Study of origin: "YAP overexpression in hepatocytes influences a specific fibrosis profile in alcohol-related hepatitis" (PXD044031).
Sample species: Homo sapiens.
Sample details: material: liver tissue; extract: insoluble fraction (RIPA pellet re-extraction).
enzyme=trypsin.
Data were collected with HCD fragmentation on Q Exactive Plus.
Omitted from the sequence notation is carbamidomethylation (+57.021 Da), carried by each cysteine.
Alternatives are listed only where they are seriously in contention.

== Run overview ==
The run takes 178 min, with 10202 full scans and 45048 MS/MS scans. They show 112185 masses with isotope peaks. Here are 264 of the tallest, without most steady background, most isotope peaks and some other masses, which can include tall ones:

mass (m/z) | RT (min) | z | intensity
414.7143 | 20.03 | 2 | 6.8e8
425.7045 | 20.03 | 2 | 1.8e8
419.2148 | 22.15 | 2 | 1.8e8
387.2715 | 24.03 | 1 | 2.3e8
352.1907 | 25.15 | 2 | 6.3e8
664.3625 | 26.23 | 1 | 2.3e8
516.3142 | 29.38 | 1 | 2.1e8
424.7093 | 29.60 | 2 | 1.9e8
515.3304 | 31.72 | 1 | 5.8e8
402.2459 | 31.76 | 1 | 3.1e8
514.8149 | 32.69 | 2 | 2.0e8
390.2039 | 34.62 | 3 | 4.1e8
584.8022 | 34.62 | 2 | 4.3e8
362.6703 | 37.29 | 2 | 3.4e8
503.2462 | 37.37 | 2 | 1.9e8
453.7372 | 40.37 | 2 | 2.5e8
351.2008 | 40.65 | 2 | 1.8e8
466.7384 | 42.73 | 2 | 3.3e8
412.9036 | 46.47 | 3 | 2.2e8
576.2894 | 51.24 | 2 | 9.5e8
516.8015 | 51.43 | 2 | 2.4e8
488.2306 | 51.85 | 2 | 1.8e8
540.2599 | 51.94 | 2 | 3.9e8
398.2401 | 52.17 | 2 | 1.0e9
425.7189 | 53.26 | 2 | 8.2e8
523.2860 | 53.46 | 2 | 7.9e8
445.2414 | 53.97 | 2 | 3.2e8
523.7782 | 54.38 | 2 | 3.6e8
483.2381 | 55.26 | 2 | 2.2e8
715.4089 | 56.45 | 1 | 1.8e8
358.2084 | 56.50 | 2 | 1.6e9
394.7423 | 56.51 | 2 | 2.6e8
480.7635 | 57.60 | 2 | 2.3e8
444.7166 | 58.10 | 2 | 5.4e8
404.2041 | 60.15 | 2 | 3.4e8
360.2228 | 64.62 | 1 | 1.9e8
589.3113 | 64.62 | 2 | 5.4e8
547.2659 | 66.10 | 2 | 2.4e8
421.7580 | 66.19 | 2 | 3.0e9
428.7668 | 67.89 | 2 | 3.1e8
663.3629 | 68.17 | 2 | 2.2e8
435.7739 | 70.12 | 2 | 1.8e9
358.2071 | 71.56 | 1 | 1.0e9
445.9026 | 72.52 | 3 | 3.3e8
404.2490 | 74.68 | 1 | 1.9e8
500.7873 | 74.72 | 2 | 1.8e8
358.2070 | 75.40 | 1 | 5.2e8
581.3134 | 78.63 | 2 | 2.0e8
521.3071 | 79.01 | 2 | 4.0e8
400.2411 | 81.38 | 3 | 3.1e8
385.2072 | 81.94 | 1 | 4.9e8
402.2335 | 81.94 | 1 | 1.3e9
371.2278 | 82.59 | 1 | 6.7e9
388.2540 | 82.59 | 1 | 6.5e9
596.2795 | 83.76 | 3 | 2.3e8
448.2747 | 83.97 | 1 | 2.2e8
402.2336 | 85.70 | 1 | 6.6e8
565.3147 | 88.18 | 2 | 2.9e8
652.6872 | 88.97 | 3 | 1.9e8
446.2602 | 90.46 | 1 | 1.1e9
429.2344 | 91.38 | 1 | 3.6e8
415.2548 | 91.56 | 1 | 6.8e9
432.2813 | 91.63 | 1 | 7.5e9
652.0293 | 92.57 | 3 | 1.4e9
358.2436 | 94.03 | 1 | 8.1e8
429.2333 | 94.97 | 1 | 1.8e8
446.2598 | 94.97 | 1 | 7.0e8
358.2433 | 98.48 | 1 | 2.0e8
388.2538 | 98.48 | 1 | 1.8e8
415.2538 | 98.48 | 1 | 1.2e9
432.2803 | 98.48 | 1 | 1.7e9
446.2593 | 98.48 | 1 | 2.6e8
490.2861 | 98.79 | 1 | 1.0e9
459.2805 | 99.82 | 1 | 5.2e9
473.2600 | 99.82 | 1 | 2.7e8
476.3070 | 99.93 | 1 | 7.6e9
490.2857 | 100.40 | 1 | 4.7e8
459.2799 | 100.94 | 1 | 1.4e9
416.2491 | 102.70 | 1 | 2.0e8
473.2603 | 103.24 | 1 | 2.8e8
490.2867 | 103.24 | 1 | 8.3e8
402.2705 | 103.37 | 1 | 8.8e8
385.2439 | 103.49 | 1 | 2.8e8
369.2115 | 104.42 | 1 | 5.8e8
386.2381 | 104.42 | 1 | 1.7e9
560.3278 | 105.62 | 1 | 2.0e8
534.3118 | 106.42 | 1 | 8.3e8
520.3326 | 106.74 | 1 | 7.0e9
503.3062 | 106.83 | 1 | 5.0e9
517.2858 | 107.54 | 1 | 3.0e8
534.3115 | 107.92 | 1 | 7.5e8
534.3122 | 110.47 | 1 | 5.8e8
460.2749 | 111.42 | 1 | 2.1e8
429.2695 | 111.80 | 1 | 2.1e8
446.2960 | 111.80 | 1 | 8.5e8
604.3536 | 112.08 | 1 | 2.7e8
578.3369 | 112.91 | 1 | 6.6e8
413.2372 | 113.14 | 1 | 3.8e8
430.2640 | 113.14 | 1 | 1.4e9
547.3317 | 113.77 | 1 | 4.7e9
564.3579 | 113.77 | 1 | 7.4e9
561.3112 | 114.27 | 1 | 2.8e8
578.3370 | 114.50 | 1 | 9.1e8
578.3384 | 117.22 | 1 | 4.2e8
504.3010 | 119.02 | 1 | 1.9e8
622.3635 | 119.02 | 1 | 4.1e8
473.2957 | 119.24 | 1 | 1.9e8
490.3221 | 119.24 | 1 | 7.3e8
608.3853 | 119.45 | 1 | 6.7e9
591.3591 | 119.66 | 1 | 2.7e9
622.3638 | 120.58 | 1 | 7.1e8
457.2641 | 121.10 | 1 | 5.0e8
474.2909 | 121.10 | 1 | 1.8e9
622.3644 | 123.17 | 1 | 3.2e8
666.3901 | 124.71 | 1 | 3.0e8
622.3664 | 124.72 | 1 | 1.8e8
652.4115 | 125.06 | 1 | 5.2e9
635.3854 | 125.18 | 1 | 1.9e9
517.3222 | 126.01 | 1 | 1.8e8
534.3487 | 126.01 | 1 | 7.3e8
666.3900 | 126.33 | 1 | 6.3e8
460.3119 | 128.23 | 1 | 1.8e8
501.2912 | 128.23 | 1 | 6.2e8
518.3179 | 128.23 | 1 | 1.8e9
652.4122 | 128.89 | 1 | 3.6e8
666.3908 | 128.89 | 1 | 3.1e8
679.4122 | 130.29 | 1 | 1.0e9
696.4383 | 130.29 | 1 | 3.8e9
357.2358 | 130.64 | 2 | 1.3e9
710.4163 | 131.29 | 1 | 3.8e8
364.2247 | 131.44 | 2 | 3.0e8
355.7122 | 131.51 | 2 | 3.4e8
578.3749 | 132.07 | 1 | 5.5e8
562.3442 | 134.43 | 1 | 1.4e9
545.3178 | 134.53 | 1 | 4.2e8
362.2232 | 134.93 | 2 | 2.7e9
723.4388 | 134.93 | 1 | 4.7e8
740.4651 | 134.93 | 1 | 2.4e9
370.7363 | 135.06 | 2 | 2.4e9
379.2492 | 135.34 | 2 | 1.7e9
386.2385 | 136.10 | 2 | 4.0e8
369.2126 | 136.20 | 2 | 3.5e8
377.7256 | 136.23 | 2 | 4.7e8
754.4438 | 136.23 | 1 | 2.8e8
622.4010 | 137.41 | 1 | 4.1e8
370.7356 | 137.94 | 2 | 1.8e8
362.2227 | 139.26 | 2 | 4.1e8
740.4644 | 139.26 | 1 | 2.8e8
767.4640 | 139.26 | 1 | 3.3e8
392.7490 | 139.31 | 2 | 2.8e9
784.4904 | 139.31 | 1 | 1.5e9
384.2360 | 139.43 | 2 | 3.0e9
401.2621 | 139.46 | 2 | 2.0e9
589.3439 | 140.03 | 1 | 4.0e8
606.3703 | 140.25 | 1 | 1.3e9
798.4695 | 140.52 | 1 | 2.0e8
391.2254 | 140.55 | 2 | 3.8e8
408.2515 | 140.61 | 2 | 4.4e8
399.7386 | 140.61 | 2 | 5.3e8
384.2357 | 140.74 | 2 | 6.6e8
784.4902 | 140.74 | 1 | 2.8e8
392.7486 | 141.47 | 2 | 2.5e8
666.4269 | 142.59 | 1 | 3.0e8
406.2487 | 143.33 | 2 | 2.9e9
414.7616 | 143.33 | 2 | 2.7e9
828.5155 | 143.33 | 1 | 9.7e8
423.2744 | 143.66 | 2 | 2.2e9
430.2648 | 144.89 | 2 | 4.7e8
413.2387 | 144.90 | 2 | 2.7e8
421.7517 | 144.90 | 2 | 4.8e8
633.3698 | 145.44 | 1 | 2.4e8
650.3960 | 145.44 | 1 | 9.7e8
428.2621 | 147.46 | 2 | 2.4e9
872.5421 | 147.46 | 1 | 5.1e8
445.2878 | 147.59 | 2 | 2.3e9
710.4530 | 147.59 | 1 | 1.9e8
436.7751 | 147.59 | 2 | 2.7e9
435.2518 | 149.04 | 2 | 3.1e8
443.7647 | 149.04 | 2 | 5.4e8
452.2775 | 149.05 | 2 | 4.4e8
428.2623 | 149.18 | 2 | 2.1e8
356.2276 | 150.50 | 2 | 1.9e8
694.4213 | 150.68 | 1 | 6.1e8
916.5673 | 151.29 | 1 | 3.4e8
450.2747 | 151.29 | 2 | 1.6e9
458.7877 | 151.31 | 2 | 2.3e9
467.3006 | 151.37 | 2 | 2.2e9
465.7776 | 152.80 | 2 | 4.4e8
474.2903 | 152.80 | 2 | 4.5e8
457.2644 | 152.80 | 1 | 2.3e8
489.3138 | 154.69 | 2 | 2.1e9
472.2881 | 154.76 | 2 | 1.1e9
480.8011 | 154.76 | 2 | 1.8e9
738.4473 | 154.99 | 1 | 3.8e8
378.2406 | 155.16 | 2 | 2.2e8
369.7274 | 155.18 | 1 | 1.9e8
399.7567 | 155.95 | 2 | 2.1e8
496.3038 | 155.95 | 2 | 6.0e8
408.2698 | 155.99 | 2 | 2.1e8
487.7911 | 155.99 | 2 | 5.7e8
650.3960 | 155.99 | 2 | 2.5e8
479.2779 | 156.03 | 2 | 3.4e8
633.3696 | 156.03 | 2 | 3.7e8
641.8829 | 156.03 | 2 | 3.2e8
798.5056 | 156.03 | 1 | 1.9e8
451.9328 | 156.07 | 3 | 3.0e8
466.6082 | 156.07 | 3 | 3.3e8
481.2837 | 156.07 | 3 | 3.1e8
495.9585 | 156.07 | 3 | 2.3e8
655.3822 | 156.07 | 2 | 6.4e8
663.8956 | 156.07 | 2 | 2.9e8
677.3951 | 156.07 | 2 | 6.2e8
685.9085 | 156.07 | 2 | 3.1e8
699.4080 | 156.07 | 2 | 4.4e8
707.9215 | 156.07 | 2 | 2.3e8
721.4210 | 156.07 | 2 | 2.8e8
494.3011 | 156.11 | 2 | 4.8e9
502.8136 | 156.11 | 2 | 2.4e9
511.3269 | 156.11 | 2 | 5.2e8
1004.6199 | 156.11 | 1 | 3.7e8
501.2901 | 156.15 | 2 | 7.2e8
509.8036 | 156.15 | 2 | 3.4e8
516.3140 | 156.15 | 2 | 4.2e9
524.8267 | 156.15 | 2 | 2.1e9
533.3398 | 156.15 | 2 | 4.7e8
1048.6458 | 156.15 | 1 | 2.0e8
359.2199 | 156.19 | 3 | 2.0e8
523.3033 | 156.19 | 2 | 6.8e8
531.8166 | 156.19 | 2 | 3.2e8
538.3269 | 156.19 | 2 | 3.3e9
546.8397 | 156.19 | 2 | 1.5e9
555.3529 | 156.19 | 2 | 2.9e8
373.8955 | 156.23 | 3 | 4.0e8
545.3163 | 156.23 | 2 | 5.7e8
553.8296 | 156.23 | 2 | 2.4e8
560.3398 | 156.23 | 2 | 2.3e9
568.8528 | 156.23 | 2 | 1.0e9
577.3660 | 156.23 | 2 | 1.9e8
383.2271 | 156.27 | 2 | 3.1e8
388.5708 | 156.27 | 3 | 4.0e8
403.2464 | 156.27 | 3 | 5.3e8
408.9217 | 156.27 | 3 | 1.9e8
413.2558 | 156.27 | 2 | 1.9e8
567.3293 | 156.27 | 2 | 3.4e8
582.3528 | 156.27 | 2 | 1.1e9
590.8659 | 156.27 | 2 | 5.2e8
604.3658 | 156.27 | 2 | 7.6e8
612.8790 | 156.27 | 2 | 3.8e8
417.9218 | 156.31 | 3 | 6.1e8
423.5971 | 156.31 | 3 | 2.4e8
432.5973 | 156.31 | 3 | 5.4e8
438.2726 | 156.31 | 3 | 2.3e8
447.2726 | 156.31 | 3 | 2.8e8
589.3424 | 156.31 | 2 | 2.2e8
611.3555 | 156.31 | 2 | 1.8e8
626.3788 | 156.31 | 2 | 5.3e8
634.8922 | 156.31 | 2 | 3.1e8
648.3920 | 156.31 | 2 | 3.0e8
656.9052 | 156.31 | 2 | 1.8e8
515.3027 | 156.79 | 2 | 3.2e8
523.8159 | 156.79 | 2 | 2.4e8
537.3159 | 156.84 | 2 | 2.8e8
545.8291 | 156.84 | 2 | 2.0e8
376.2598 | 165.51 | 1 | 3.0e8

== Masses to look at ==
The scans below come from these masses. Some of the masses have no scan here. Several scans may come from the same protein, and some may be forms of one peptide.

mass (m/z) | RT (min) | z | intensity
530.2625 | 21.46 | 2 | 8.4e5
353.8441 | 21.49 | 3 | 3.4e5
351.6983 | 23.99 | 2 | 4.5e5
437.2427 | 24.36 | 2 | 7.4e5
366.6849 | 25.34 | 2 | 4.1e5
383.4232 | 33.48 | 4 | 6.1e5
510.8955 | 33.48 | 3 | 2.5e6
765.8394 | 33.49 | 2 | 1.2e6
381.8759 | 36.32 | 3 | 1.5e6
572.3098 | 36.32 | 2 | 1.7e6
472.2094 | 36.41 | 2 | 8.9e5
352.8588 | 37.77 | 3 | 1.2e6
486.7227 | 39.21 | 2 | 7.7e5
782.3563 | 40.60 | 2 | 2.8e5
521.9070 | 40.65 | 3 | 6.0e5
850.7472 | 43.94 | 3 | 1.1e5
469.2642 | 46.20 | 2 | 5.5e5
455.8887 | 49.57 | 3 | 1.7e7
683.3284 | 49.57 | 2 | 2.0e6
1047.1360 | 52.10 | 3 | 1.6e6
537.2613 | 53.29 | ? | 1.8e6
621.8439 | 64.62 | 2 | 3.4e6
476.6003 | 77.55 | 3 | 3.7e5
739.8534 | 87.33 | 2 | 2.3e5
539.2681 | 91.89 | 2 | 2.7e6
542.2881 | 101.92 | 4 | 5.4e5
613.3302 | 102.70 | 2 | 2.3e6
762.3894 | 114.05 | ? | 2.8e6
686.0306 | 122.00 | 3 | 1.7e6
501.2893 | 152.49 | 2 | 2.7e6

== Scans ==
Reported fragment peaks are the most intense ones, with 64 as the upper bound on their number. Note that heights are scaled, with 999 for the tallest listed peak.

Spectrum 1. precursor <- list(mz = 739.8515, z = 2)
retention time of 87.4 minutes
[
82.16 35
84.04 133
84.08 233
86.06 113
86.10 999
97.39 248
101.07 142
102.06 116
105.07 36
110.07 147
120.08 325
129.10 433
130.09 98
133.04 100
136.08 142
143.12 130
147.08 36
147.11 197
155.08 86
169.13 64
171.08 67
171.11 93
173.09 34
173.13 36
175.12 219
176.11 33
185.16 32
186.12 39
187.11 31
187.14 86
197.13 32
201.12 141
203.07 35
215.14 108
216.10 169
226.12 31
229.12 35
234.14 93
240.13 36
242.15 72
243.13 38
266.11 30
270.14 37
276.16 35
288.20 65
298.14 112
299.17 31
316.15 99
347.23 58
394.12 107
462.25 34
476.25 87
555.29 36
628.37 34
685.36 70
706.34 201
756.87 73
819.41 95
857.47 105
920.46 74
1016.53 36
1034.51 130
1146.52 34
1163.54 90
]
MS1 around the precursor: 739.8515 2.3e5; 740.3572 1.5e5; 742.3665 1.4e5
Ion assignments:
  84.04 imm E-H2O
  86.10 imm L/I
  102.06 imm E
  175.12 y1+
  203.07 b2+
  298.14 b3-H2O+
  316.15 b3+
  476.25 y4+
  706.34 y6+
  819.41 y7+
  920.46 y8+
  1034.51 y9+
  1146.52 y10-NH3+
  1163.54 y10+
Putative peptide: DSLENTLTETEAR
Probability: 99%

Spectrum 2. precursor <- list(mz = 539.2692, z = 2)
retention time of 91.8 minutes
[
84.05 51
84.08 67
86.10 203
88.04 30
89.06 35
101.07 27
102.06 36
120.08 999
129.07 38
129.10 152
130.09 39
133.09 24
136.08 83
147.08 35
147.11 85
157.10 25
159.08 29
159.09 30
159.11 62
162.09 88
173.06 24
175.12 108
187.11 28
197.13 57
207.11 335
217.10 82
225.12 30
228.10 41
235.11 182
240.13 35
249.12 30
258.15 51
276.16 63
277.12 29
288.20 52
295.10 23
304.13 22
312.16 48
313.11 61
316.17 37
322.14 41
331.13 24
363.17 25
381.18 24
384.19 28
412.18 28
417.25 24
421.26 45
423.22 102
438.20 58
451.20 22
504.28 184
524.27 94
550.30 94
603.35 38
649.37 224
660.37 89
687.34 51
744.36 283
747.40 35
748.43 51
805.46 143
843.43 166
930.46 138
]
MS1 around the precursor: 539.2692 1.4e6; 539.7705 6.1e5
Ion assignments:
  84.05 imm E-H2O
  84.08 imm K-NH3
  102.06 imm E
  120.08 imm F
  129.10 y1-H2O+
  130.09 y1-NH3+
  136.08 imm Y
  147.11 y1+
  157.10 int. VG
  159.11 int. SV-CO
  187.11 int. SV
  207.11 a2+
  217.10 b2-H2O+
  235.11 b2+
  249.12 int. TF
  258.15 y2-H2O+
  276.16 y2+
  277.12 int. FE
  304.13 int. GYT-H2O
  316.17 b3-H2O+
  322.14 int. GYT
  412.18 int. YTF
  423.22 y3+
  524.27 y4+
  687.34 y5+
  744.36 y6+
  843.43 y7+
  930.46 y8+
Putative peptide: FSVGYTFEK
Probability: 90%
Protein: UDP-glucuronosyltransferase 2B15 (UGT2B15, P54855)
Apparently also in the isolation window: DGTGVVEFVR (2+, m/z 539.78): b2+ 173.06, y1+ 175.12, b4+ 331.13, y3+ 421.26, y4+ 550.30, y5+ 649.37, y7+ 805.46

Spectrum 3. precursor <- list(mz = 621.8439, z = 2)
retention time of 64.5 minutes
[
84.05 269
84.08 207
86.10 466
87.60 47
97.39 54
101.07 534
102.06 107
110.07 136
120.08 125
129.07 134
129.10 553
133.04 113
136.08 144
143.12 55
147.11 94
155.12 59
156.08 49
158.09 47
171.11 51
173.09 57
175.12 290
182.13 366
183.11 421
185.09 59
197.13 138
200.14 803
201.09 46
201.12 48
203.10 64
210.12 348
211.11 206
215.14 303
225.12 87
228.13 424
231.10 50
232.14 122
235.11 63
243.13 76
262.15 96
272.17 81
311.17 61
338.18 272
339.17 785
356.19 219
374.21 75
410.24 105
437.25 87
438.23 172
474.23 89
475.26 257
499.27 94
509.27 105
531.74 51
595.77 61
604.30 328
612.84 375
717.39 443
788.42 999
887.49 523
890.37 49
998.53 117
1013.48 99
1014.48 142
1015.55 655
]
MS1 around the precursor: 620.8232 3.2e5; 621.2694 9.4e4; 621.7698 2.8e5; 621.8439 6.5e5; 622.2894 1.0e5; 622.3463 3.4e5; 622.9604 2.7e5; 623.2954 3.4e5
Ion assignments:
  84.05 imm E-H2O
  86.10 imm L/I
  101.07 a1+
  102.06 imm E
  143.12 int. VA-CO
  158.09 y1-NH3+
  171.11 int. VA
  173.09 int. TA
  175.12 y1+
  200.14 a2+
  203.10 int. ET-CO
  210.12 b2-H2O+
  211.11 b2-NH3+
  215.14 int. LE-CO
  225.12 int. LE-H2O
  228.13 b2+
  231.10 int. ET
  243.13 int. LE
  338.18 b3-H2O+
  339.17 b3-NH3+
  356.19 b3+
  374.21 y3+
  437.25 b4-H2O+
  438.23 b4-NH3+
  475.26 y4+
  499.27 y9-H2O++
  509.27 b5-NH3+
  604.30 y5+
  612.84 parent-H2O++
  717.39 y6+
  788.42 y7+
  887.49 y8+
  998.53 y9-NH3+
  1015.55 y9+
Putative peptide: QVQVALETAQR
Probability: 99%
Protein: Plectin (PLEC, Q15149)

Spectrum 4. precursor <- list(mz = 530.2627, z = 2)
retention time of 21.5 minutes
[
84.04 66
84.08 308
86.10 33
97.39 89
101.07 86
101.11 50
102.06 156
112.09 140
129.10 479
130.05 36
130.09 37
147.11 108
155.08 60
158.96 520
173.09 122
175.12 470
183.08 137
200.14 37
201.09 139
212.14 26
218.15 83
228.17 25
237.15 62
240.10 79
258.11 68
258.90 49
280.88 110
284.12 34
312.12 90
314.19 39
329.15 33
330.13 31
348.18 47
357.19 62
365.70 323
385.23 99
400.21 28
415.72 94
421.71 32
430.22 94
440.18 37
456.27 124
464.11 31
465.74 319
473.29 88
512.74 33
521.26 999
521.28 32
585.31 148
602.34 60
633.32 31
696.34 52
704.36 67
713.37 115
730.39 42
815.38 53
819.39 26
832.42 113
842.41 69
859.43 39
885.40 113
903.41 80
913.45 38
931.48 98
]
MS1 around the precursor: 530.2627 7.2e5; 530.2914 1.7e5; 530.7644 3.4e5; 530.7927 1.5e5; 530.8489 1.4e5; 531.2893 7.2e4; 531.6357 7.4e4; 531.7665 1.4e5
Ion assignments:
  84.04 imm E-H2O
  101.07 imm Q
  102.06 a1+
  112.09 imm R-NH3
  173.09 a2+
  175.12 y1+
  183.08 b2-H2O+
  201.09 b2+
  237.15 y4++
  240.10 int. EQ-H2O
  258.11 int. EQ
  312.12 b3-H2O+
  314.19 y2-NH3+
  329.15 int. AEQ
  330.13 b3+
  357.19 y6-NH3++
  365.70 y6++
  385.23 y3-NH3+
  421.71 y7-NH3++
  430.22 y7++
  440.18 b4-H2O+
  456.27 y4-NH3+
  465.74 y8++
  473.29 y4+
  521.26 parent-H2O++
  585.31 y5-NH3+
  602.34 y5+
  713.37 y6-NH3+
  730.39 y6+
  842.41 y7-NH3+
  859.43 y7+
  885.40 b8+
  913.45 y8-NH3+
Putative peptide: EAEQEAARR
Probability: 99%
Protein: Plectin (PLEC, Q15149)

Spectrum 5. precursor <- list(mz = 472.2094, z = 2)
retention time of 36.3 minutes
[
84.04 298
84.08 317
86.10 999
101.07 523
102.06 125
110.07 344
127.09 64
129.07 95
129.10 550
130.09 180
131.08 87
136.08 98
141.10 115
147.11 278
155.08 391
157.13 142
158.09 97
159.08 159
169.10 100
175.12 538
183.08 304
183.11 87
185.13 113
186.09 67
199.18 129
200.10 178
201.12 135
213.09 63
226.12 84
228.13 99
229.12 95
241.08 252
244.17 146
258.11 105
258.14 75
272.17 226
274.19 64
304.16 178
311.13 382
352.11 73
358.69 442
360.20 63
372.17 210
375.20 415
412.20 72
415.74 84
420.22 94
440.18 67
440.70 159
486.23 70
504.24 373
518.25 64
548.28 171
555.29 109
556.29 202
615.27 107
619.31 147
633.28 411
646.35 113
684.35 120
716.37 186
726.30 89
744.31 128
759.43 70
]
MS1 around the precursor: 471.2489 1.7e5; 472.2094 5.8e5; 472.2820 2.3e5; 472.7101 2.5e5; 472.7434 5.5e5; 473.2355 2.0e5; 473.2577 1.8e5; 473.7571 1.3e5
Ion assignments:
  84.04 a1+
  101.07 imm Q
  102.06 imm E
  155.08 a2+
  158.09 y1-NH3+
  175.12 y1+
  183.08 b2+
  304.16 y2+
  311.13 b3+
  372.17 y6-H2O++
  375.20 y3+
  440.18 b4+
  486.23 y4-H2O+
  504.24 y4+
  615.27 y5-H2O+
  633.28 y5+
  744.31 y6-NH3+
Putative peptide: [Gln->pyro-Glu]-QAQEEAER
Probability: 99%
Protein: Plectin (PLEC, Q15149)
Apparently also in the isolation window: LDPAQSASR (2+, m/z 472.74): b2+ 229.12, y4+ 420.22, y5+ 548.28, y6+ 619.31, y7+ 716.37

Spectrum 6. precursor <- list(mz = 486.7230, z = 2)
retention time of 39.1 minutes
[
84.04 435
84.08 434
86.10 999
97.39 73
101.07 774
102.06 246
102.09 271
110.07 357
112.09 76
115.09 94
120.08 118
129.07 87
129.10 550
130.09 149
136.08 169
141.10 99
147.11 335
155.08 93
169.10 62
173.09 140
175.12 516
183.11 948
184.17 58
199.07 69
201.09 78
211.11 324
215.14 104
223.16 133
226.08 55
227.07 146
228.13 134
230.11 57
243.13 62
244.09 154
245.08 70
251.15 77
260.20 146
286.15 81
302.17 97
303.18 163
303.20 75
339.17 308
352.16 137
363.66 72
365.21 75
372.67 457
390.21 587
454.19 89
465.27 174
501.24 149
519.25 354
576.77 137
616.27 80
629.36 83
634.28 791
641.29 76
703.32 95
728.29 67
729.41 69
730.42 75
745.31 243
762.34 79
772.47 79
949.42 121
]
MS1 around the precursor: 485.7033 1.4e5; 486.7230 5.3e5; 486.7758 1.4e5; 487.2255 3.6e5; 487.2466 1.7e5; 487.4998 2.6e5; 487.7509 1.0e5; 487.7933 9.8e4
Ion assignments:
  84.04 a1+
  101.07 imm Q
  102.06 imm E
  112.09 imm R-NH3
  175.12 y1+
  183.11 a2+
  211.11 b2+
  227.07 int. DE-H2O
  228.13 int. VQ
  244.09 int. QD
  245.08 int. DE
  286.15 y2-NH3+
  303.18 y2+
  339.17 b3+
  372.67 y6-H2O++
  390.21 y3+
  454.19 b4+
  501.24 y4-H2O+
  519.25 y4+
  616.27 y5-H2O+
  634.28 y5+
  745.31 y6-NH3+
  762.34 y6+
Putative peptide: [Gln->pyro-Glu]-QVQDESQR
Probability: 99%
Protein: Plectin (PLEC, Q15149)

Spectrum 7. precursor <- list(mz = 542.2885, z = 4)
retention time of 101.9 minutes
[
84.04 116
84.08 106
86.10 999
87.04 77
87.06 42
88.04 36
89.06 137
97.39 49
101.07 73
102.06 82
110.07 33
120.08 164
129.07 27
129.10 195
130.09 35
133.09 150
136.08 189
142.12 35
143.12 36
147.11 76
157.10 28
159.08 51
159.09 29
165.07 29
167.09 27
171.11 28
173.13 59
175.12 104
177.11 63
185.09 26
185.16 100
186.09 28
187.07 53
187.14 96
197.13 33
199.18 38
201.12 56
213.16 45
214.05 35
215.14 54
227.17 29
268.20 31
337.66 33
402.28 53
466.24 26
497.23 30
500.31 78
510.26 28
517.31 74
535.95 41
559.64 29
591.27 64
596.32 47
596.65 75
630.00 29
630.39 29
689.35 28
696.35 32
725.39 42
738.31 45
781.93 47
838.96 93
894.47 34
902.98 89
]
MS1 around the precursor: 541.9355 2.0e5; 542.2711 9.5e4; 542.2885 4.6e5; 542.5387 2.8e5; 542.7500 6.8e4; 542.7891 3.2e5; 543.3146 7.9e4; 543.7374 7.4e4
Ion assignments:
  84.04 imm Q-NH3
  84.08 imm K-NH3
  86.10 imm L/I
  87.06 imm N
  88.04 imm D
  101.07 imm Q
  136.08 imm Y
  159.08 int. AS
  175.12 y1+
  187.14 a2+
  197.13 b2-H2O+
  215.14 b2+
  402.28 y3+
  517.31 y4+
  559.64 y14+++
  630.39 y5+
  725.39 y12++
  781.93 y13++
  838.96 y14++
  894.47 y15-NH3++
  902.98 y15++
Putative peptide: LTM[Oxidation]QNLNDRLASYLDKVR
Probability: 70%
Competing matches: ITM[Oxidation]QNLNDRLASYLDKVR (prob. 30%)
These differ only by I and L, which have the same mass.
Protein: Keratin, type I cytoskeletal 19 (KRT19, P08727) (or a close relative)

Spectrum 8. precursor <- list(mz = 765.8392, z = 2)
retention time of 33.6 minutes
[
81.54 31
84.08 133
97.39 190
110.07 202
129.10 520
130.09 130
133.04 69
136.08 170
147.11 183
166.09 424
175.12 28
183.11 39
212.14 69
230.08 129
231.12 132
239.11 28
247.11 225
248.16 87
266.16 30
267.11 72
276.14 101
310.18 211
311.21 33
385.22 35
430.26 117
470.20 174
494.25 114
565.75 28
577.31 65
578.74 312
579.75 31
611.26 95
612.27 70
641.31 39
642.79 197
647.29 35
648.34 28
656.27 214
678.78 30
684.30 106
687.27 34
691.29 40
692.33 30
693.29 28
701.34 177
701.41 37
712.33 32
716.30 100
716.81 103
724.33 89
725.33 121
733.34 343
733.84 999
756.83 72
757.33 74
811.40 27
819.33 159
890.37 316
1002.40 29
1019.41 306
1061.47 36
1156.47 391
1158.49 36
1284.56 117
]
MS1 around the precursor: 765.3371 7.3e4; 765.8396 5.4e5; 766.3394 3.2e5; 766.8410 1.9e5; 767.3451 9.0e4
Ion assignments:
  84.08 imm K-NH3
  110.07 imm H
  129.10 y1-H2O+
  130.09 y1-NH3+
  133.04 imm C(cam)
  136.08 imm Y
  147.11 y1+
  183.11 b2-CH4SO+
  239.11 int. HE-CO
  247.11 b2+
  266.16 int. KH
  267.11 int. HE
  276.14 int. M[Oxidation]K
  310.18 y2+
  311.21 b3-CH4SO+
  470.20 y3+
  494.25 b4-H2O+
  577.31 b5-CH4SO+
  578.74 y9++
  611.26 b10++
  641.31 b5+
  642.79 y10++
  648.34 b6-CH4SO+
  656.27 y5+
  684.30 y11-CH4SO++
  716.30 y11++
  716.81 y11++ isotope
  733.84 parent-CH4SO++
  756.83 parent-H2O++
  757.33 parent-H2O++ isotope
  811.40 b7-CH4SO+
  819.33 y6+
  890.37 y7+
  1019.41 y8+
  1061.47 b9+
  1156.47 y9+
  1284.56 y10+
Putative peptide: VM[Oxidation]KHEAYGECYK
Probability: 99%
Protein: Collagen alpha-2(VI) chain (COL6A2, P12110)

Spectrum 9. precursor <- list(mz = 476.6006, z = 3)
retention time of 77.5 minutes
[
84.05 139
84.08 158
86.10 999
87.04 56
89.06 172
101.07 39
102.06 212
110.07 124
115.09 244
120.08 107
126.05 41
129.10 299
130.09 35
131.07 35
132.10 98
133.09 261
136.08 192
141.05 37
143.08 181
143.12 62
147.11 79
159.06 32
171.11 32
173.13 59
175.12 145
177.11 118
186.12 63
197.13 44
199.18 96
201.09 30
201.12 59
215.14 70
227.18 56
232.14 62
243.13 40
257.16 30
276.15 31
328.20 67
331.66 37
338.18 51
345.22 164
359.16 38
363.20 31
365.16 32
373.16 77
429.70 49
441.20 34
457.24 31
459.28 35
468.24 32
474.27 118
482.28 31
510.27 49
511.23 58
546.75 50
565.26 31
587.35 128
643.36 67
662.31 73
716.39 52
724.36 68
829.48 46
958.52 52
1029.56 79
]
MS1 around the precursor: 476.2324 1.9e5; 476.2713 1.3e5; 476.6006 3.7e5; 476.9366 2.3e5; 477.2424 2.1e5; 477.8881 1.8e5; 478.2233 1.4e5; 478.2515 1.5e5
Ion assignments:
  84.05 imm E-H2O
  84.08 imm K-NH3
  86.10 imm L/I
  102.06 imm E
  115.09 a2+
  143.08 b2+
  143.12 int. LG-CO
  171.11 int. LG
  175.12 y1+
  186.12 a3+
  201.09 int. AE
  215.14 int. EL-CO
  232.14 y2+
  243.13 int. EL
  257.16 int. AGK
  328.20 y3-NH3+
  345.22 y3+
  457.24 y4-NH3+
  474.27 y4+
  587.35 y5+
  643.36 y12++
  716.39 y6+
  829.48 y7+
  958.52 y8+
  1029.56 y9+
Putative peptide: AAAGKAELELELGR
Probability: 99%
Protein: Plectin (PLEC, Q15149)

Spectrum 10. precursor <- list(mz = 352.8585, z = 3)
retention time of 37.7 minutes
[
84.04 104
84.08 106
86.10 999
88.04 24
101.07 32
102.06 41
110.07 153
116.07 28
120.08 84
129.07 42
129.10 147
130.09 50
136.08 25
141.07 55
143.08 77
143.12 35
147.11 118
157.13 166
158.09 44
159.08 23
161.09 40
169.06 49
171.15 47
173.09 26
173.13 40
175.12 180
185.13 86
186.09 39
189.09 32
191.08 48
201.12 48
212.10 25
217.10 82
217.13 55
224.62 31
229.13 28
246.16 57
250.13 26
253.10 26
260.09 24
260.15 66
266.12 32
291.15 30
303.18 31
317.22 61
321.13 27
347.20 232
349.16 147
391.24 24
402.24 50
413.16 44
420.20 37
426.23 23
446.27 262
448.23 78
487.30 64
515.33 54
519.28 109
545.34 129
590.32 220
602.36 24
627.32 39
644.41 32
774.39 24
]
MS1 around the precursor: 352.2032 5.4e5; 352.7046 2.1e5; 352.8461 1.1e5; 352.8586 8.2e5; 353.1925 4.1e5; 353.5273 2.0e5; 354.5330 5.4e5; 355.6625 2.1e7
Ion assignments:
  110.07 imm H
  141.07 b2-CH4SO+
  158.09 y1-NH3+
  175.12 y1+
  212.10 b3-CH4SO+
  229.13 y2-NH3+
  246.16 y2+
  266.12 int. GAH
  347.20 y3+
  349.16 b4-CH4SO+
  391.24 y7++
  413.16 b4+
  446.27 y4+
  448.23 b5-CH4SO+
  545.34 y5+
  644.41 y6+
Putative peptide: M[Oxidation]GAHVVVTAR
Probability: 99%
Protein: 11-beta-hydroxysteroid dehydrogenase 1 (HSD11B1, P28845)

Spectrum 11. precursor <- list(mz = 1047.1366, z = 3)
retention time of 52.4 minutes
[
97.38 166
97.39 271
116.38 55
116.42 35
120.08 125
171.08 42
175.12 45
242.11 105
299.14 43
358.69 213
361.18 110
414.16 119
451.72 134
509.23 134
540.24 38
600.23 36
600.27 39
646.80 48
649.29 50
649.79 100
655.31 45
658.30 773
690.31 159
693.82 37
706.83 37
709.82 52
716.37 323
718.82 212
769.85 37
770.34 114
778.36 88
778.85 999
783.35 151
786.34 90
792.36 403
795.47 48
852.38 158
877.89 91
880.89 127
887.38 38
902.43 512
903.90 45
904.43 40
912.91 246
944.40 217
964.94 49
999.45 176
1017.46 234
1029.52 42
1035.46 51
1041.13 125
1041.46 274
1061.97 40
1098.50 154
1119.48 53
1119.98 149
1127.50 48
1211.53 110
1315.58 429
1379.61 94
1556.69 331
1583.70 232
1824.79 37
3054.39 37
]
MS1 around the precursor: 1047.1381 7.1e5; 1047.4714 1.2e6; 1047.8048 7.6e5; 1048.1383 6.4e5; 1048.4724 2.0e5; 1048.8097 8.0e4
Ion assignments: no ion series assigned
Putative peptide: unidentified

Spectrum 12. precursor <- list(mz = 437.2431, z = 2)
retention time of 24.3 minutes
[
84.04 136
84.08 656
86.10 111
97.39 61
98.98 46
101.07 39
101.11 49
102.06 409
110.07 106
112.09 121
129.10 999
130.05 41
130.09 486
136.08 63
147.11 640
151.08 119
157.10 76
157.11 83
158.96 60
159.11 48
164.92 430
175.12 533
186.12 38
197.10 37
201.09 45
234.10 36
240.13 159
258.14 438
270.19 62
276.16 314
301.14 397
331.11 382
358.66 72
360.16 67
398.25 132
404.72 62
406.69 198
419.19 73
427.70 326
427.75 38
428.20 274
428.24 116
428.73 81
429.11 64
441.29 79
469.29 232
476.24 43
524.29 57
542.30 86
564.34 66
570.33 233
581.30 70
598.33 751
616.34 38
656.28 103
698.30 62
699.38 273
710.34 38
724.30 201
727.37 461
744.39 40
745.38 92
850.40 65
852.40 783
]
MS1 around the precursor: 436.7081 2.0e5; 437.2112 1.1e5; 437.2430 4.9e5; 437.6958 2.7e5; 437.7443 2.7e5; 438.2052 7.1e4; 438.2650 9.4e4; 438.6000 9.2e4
Ion assignments:
  84.04 imm E-H2O
  84.08 imm K-NH3
  86.10 imm L/I
  101.07 imm Q
  101.11 imm K
  102.06 imm E
  112.09 imm R-NH3
  129.10 y1-H2O+
  130.09 y1-NH3+
  147.11 y1+
  258.14 y2-H2O+
  270.19 b2+
  276.16 y2+
  398.25 b3+
  428.24 parent-H2O++
  428.73 parent-NH3++
  441.29 a4+
  469.29 b4+
  476.24 y4+
  570.33 a5+
  581.30 b5-NH3+
  598.33 b5+
  699.38 a6+
  710.34 b6-NH3+
  727.37 b6+
Putative peptide: RLQAEEK
Probability: 98%
Protein: Plectin (PLEC, Q15149)

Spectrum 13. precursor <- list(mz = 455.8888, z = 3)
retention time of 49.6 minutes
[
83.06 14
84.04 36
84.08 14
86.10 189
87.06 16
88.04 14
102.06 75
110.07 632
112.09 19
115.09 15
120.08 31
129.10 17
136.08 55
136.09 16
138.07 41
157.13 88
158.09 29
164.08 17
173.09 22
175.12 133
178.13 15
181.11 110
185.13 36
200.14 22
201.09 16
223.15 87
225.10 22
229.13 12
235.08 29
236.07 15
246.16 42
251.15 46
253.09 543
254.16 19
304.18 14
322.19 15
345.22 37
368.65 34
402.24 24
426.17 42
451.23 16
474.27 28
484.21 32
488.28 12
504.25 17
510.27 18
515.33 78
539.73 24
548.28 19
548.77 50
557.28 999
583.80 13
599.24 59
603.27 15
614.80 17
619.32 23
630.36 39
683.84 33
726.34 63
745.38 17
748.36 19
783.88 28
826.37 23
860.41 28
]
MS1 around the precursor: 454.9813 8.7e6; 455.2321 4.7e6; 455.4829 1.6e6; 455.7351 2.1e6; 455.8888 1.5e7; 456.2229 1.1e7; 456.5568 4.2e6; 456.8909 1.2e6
Ion assignments:
  86.10 imm L/I
  87.06 imm N
  88.04 imm D
  110.07 imm H
  112.09 imm R-NH3
  158.09 y1-NH3+
  175.12 y1+
  225.10 a2+
  235.08 b2-H2O+
  253.09 b2+
  254.16 int. PR
  368.65 b6++
  402.24 y3+
  426.17 b7++
  484.21 int. DPRD
  515.33 y4+
  539.73 b9++
  548.28 y9-H2O++
  548.77 y9-NH3++
  557.28 y9++
  599.24 int. PRDDD
  603.27 b5-H2O+
  614.80 y10++
  630.36 y5+
  745.38 y6+
  860.41 y7+
Putative peptide: HDPRDDDLNLR
Probability: 99%
Protein: Collagen alpha-2(VI) chain (COL6A2, P12110)
Apparently also in the isolation window: HIAEEADRKYEEVAR (4+, m/z 454.73): y2+ 246.16, b2+ 251.15, b3+ 322.19, y3+ 345.22, b4+ 451.23, y4+ 474.27

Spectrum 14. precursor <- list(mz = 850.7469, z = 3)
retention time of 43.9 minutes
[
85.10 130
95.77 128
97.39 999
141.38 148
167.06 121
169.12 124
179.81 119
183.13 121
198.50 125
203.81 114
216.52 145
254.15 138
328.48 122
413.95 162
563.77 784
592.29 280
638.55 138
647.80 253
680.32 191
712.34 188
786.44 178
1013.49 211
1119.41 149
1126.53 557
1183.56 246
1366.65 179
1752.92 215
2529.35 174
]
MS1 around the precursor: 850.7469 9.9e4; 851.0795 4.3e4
Ion assignments: no ion series assigned
Putative peptide: none found

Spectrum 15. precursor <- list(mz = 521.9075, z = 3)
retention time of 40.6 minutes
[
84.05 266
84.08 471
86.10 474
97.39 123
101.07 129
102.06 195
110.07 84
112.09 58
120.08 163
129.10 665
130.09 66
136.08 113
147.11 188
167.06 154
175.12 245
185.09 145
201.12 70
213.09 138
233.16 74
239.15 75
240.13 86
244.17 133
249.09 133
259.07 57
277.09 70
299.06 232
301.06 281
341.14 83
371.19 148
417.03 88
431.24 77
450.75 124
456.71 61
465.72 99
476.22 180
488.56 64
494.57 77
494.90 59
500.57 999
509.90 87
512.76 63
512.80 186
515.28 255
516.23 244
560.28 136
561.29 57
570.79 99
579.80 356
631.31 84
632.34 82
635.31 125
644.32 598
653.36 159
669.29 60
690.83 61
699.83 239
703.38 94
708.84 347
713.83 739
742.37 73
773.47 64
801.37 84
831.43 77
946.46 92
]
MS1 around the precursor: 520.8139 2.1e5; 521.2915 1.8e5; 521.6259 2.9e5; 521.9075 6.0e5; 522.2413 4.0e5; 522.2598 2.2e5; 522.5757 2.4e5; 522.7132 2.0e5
Ion assignments:
  84.05 imm E-H2O
  86.10 imm L/I
  101.07 imm Q
  102.06 imm E
  112.09 imm R-NH3
  175.12 y1+
  213.09 b2-CH4SO+
  249.09 a2+
  259.07 b2-H2O+
  277.09 b2+
  431.24 y3+
  450.75 y7++
  500.57 parent-CH4SO+++
  515.28 y8++
  516.23 parent-NH3+++
  560.28 y4+
  570.79 y9-H2O++
  579.80 y9++
  631.31 y5+
  635.31 y10-H2O++
  644.32 y10++
  699.83 y11-H2O++
  708.84 y11++
Putative peptide: M[Oxidation]EEEERLAEQQR
Probability: 99%
Protein: Plectin (PLEC, Q15149)

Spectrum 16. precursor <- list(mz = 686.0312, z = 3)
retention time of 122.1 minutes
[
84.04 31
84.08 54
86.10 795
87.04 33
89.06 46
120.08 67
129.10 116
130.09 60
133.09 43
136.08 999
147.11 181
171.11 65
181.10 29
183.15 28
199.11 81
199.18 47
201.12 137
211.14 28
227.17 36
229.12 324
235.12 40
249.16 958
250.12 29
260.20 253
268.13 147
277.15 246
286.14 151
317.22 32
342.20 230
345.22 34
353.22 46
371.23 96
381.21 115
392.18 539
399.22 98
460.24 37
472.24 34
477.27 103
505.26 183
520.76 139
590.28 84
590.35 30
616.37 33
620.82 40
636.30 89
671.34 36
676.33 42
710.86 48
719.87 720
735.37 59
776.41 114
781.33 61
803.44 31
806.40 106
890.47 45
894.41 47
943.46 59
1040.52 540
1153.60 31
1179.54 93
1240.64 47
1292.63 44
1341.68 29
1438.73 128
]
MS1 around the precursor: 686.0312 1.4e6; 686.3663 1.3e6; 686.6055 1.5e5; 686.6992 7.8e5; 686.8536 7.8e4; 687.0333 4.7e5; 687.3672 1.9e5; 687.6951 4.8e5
Ion assignments:
  84.08 imm K-NH3
  86.10 imm L/I
  129.10 y1-H2O+
  130.09 y1-NH3+
  136.08 imm Y
  147.11 y1+
  171.11 int. AV
  181.10 int. PT-H2O
  183.15 int. LP-CO
  199.11 int. PT
  199.18 int. LL-CO
  201.12 int. SL
  211.14 int. LP
  227.17 int. LL
  229.12 int. ID
  235.12 int. PH
  249.16 a2+
  260.20 y2+
  268.13 y4++
  277.15 b2+
  286.14 int. PTS
  342.20 int. IDL
  392.18 b3+
  399.22 int. LPTS
  472.24 y8++
  477.27 a4+
  505.26 b4+
  520.76 y9++
  620.82 y11++
  636.30 y5+
  671.34 y12++
  710.86 y13-H2O++
  719.87 y13++
  735.37 y6+
  776.41 y14++
  806.40 y7+
  890.47 y16++
  943.46 y8+
  1040.52 y9+
  1153.60 y10+
  1240.64 y11+
  1341.68 y12+
  1438.73 y13+
Putative peptide: YIDLLPTSLPHAVTCDIK
Probability: 99%
Protein: Cytochrome P450 2C9 (CYP2C9, P11712)

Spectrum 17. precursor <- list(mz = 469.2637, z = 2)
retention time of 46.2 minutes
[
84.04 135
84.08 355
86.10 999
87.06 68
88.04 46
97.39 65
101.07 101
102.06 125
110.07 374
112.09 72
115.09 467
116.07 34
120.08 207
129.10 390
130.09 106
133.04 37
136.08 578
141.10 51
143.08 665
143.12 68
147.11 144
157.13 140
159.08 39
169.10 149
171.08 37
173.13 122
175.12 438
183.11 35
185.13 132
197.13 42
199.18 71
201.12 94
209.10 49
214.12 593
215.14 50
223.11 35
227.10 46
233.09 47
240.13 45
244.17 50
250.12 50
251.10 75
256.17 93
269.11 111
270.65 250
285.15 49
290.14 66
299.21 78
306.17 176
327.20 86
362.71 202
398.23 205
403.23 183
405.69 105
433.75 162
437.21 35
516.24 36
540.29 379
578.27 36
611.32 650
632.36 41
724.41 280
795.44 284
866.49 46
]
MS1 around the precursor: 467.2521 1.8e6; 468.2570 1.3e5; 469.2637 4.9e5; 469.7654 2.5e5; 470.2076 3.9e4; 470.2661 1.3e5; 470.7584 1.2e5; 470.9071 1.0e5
Ion assignments:
  86.10 imm L/I
  88.04 imm D
  110.07 imm H
  112.09 imm R-NH3
  115.09 a2+
  143.08 b2+
  157.13 int. AL-CO
  175.12 y1+
  185.13 int. AL
  209.10 int. AH
  214.12 b3+
  256.17 int. AAL
  270.65 y4++
  290.14 y2+
  299.21 a4+
  306.17 y5++
  327.20 b4+
  362.71 y6++
  398.23 y7++
  403.23 y3+
  433.75 y8++
  437.21 int. AHLD
  540.29 y4+
  611.32 y5+
  724.41 y6+
  795.44 y7+
  866.49 y8+
Putative peptide: AAALAHLDR
Probability: 99%
Protein: Amine oxidase [copper-containing] 3 (AOC3, Q16853) (or a close relative)

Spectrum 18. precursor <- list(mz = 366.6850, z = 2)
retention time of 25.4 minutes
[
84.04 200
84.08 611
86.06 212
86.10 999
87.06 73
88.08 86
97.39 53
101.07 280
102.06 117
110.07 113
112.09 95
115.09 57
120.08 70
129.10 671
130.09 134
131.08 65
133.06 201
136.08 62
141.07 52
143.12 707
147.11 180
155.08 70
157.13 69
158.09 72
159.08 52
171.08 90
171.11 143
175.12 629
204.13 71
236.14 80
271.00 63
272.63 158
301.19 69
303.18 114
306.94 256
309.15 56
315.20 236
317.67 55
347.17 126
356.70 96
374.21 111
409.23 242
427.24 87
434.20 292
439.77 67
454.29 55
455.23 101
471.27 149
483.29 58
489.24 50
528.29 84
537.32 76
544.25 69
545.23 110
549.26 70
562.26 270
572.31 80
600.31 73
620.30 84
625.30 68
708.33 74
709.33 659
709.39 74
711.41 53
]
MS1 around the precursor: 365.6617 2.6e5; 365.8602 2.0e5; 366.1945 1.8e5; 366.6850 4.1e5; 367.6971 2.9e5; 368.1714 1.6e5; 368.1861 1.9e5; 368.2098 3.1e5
Ion assignments:
  84.04 imm Q-NH3
  86.10 imm L/I
  101.07 imm Q
  112.09 imm R-NH3
  143.12 a2+
  158.09 y1-NH3+
  171.11 b2+
  175.12 y1+
  272.63 y5-H2O++
  347.17 y3+
  434.20 y4+
  544.25 y5-H2O+
  545.23 y5-NH3+
  562.26 y5+
Putative peptide: GLQSGDR
Probability: 90%
Protein: Amine oxidase [copper-containing] 3 (AOC3, Q16853)

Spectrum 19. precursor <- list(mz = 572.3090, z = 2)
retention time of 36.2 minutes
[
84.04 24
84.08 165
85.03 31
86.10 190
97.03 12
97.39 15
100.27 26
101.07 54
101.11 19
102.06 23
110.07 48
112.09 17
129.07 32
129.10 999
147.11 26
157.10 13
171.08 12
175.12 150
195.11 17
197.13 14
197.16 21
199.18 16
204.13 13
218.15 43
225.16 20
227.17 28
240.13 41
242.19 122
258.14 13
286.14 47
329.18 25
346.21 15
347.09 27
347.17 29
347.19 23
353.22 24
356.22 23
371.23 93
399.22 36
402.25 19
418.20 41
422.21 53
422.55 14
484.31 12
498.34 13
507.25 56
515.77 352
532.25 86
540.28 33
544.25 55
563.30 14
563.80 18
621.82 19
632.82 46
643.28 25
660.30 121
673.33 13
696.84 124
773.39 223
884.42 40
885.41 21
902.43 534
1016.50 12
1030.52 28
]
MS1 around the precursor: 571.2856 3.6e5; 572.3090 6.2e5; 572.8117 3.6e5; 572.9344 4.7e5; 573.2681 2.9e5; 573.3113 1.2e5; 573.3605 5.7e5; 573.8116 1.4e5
Ion assignments:
  84.04 imm E-H2O
  84.08 imm K-NH3
  86.10 imm L/I
  101.07 imm Q
  101.11 imm K
  102.06 imm E
  112.09 imm R-NH3
  129.07 int. AG
  175.12 y1+
  225.16 b2-NH3+
  240.13 int. KE-H2O
  242.19 b2+
  258.14 int. KE
  347.17 y3+
  353.22 b3-H2O+
  371.23 b3+
  418.20 y4+
  484.31 b4+
  507.25 y9-NH3++
  515.77 y9++
  532.25 y5+
  563.30 parent-H2O++
  563.80 parent-NH3++
  643.28 y6-NH3+
  660.30 y6+
  773.39 y7+
  884.42 y8-H2O+
  885.41 y8-NH3+
  902.43 y8+
  1030.52 y9+
Putative peptide: IKELQNAGDR
Probability: 99%
Protein: Plectin (PLEC, Q15149)

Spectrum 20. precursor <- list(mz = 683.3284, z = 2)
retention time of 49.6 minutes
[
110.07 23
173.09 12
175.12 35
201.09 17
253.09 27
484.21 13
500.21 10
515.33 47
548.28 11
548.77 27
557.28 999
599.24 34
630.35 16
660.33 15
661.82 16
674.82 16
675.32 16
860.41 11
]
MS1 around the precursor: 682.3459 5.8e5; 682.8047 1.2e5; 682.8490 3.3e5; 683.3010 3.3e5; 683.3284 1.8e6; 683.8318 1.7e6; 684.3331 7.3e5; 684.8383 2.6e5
The same neutral mass as scan 13, in a different charge state and at about the same time. Shared peaks include scan 13's b2+, y1+, y4+, y5+, y7+ and y9++.
Ion assignments:
  110.07 imm H
  175.12 y1+
  253.09 b2+
  484.21 int. DPRD
  515.33 y4+
  548.28 y9-H2O++
  548.77 y9-NH3++
  557.28 y9++
  599.24 int. PRDDD
  630.35 y5+
  674.82 parent-NH3++
  675.32 parent-NH3++ isotope
  860.41 y7+
Putative peptide: HDPRDDDLNLR
Probability: 99%
Protein: Collagen alpha-2(VI) chain (COL6A2, P12110)

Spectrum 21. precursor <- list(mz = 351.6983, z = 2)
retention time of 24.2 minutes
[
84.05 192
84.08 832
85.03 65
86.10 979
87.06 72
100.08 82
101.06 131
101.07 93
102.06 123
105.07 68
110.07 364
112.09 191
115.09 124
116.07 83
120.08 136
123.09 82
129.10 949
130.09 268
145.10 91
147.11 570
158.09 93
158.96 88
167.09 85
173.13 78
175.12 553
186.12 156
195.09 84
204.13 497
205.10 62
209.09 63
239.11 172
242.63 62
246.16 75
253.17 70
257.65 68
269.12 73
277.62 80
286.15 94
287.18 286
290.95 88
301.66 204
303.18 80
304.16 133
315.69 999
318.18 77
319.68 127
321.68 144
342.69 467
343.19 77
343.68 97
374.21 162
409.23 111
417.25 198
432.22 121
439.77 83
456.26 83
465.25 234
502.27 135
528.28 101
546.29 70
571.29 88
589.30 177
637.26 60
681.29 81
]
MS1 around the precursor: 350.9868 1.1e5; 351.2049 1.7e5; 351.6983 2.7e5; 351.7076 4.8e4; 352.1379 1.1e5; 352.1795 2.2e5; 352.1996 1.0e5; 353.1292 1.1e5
Ion assignments:
  84.05 imm Q-NH3
  86.10 imm L/I
  101.07 imm Q
  112.09 imm R-NH3
  158.09 y1-NH3+
  173.13 a2+
  175.12 y1+
  246.16 y2+
  286.15 y3-NH3+
  303.18 y3+
  342.69 parent-H2O++
  343.19 parent-NH3++
  374.21 y4+
  502.27 y5+
  528.28 b6+
  571.29 y6-H2O+
  589.30 y6+
Putative peptide: LSQAGAR
Probability: 99%
Protein: DNA dC->dU-editing enzyme APOBEC-3F (APOBEC3F, Q8IUX4) (or a close relative)

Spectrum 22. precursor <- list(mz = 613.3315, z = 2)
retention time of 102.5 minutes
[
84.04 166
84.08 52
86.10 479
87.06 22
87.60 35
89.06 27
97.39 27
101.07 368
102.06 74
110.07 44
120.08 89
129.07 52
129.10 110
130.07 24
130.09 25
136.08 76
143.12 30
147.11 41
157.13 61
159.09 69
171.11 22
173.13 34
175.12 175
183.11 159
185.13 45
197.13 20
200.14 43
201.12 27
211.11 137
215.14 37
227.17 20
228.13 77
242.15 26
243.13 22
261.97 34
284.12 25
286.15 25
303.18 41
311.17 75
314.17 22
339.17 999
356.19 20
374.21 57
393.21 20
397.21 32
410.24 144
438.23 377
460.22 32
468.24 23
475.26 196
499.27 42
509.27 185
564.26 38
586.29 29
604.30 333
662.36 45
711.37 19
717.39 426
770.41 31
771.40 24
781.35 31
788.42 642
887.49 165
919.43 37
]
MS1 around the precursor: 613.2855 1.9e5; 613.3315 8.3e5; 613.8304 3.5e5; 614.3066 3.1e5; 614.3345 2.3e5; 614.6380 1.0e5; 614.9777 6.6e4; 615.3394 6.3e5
Against scan 3, the neutral mass is about 17.02 Da lighter. The peaks in common include that scan's y1+, y3+, y4+, y5+, y6+, y7+ and y8+. Moved by the same mass: scan 3's b2+ to 211.11, b3+ to 339.17.
Ion assignments:
  84.04 a1+
  86.10 imm L/I
  101.07 imm Q
  102.06 imm E
  143.12 int. VA-CO
  157.13 int. AL-CO
  171.11 int. VA
  175.12 y1+
  183.11 a2+
  185.13 int. AL
  200.14 int. VQ-CO
  211.11 b2+
  215.14 int. LE-CO
  228.13 int. VQ
  243.13 int. LE
  286.15 y2-NH3+
  303.18 y2+
  311.17 a3+
  314.17 int. ALE
  339.17 b3+
  374.21 y3+
  410.24 a4+
  438.23 b4+
  475.26 y4+
  499.27 y9-H2O++
  509.27 b5+
  586.29 y5-H2O+
  604.30 y5+
  717.39 y6+
  770.41 y7-H2O+
  771.40 y7-NH3+
  788.42 y7+
  887.49 y8+
Putative peptide: [Gln->pyro-Glu]-QVQVALETAQR
Probability: 99%
Protein: Plectin (PLEC, Q15149)

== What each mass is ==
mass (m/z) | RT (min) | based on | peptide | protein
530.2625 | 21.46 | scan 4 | EAEQEAARR | PLEC
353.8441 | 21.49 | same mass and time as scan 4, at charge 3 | EAEQEAARR | PLEC
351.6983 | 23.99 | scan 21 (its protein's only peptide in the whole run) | LSQAGAR | APOBEC3F (or a close relative) (rests on one peptide)
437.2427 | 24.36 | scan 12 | RLQAEEK | PLEC
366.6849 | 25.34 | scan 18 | GLQSGDR | AOC3
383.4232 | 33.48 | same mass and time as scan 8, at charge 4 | VM[Oxidation]KHEAYGECYK | COL6A2
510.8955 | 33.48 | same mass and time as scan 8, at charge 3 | VM[Oxidation]KHEAYGECYK | COL6A2
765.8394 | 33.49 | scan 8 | VM[Oxidation]KHEAYGECYK | COL6A2
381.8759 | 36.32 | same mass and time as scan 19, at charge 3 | IKELQNAGDR | PLEC
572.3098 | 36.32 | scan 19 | IKELQNAGDR | PLEC
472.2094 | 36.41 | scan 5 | [Gln->pyro-Glu]-QAQEEAER | PLEC
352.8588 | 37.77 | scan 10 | M[Oxidation]GAHVVVTAR | HSD11B1
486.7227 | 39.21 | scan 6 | [Gln->pyro-Glu]-QVQDESQR | PLEC
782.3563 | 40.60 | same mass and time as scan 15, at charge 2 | M[Oxidation]EEEERLAEQQR | PLEC
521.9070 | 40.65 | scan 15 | M[Oxidation]EEEERLAEQQR | PLEC
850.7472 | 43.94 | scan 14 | no label | -
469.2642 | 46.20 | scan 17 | AAALAHLDR | AOC3 (or a close relative)
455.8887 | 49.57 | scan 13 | HDPRDDDLNLR | COL6A2
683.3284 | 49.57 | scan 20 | HDPRDDDLNLR | COL6A2
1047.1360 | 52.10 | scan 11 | no label | -
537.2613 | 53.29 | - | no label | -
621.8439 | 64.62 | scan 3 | QVQVALETAQR | PLEC
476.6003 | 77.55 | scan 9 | AAAGKAELELELGR | PLEC
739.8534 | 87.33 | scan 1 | DSLENTLTETEAR | -
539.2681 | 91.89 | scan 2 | FSVGYTFEK | UGT2B15
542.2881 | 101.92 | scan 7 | LTM[Oxidation]QNLNDRLASYLDKVR (I or L uncertain) | KRT19 (or a close relative)
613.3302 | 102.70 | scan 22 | [Gln->pyro-Glu]-QVQVALETAQR | PLEC
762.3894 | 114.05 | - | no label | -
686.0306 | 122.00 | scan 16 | YIDLLPTSLPHAVTCDIK | CYP2C9
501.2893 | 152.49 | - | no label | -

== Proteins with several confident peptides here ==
- Scans 3, 4, 5, 6, 9, 12, 15, 19 and 22: 8 peptides of Plectin (PLEC, Q15149). These scans cover residues 809-818, 1481-1492, 1628-1635, 1639-1646, 1699-1709, 2074-2087, 2183-2189 and 2278-2286 of its 4684 residues.
- Scans 8, 13 and 20: 2 peptides of Collagen alpha-2(VI) chain (COL6A2, P12110). These scans cover residues 237-248 and 735-745 of its 1019 residues.
- Scans 17 and 18: 2 peptides of Amine oxidase [copper-containing] 3 (AOC3, Q16853). These scans cover residues 107-115 and 217-223 of its 763 residues. 1 of the peptides could also come from a close relative.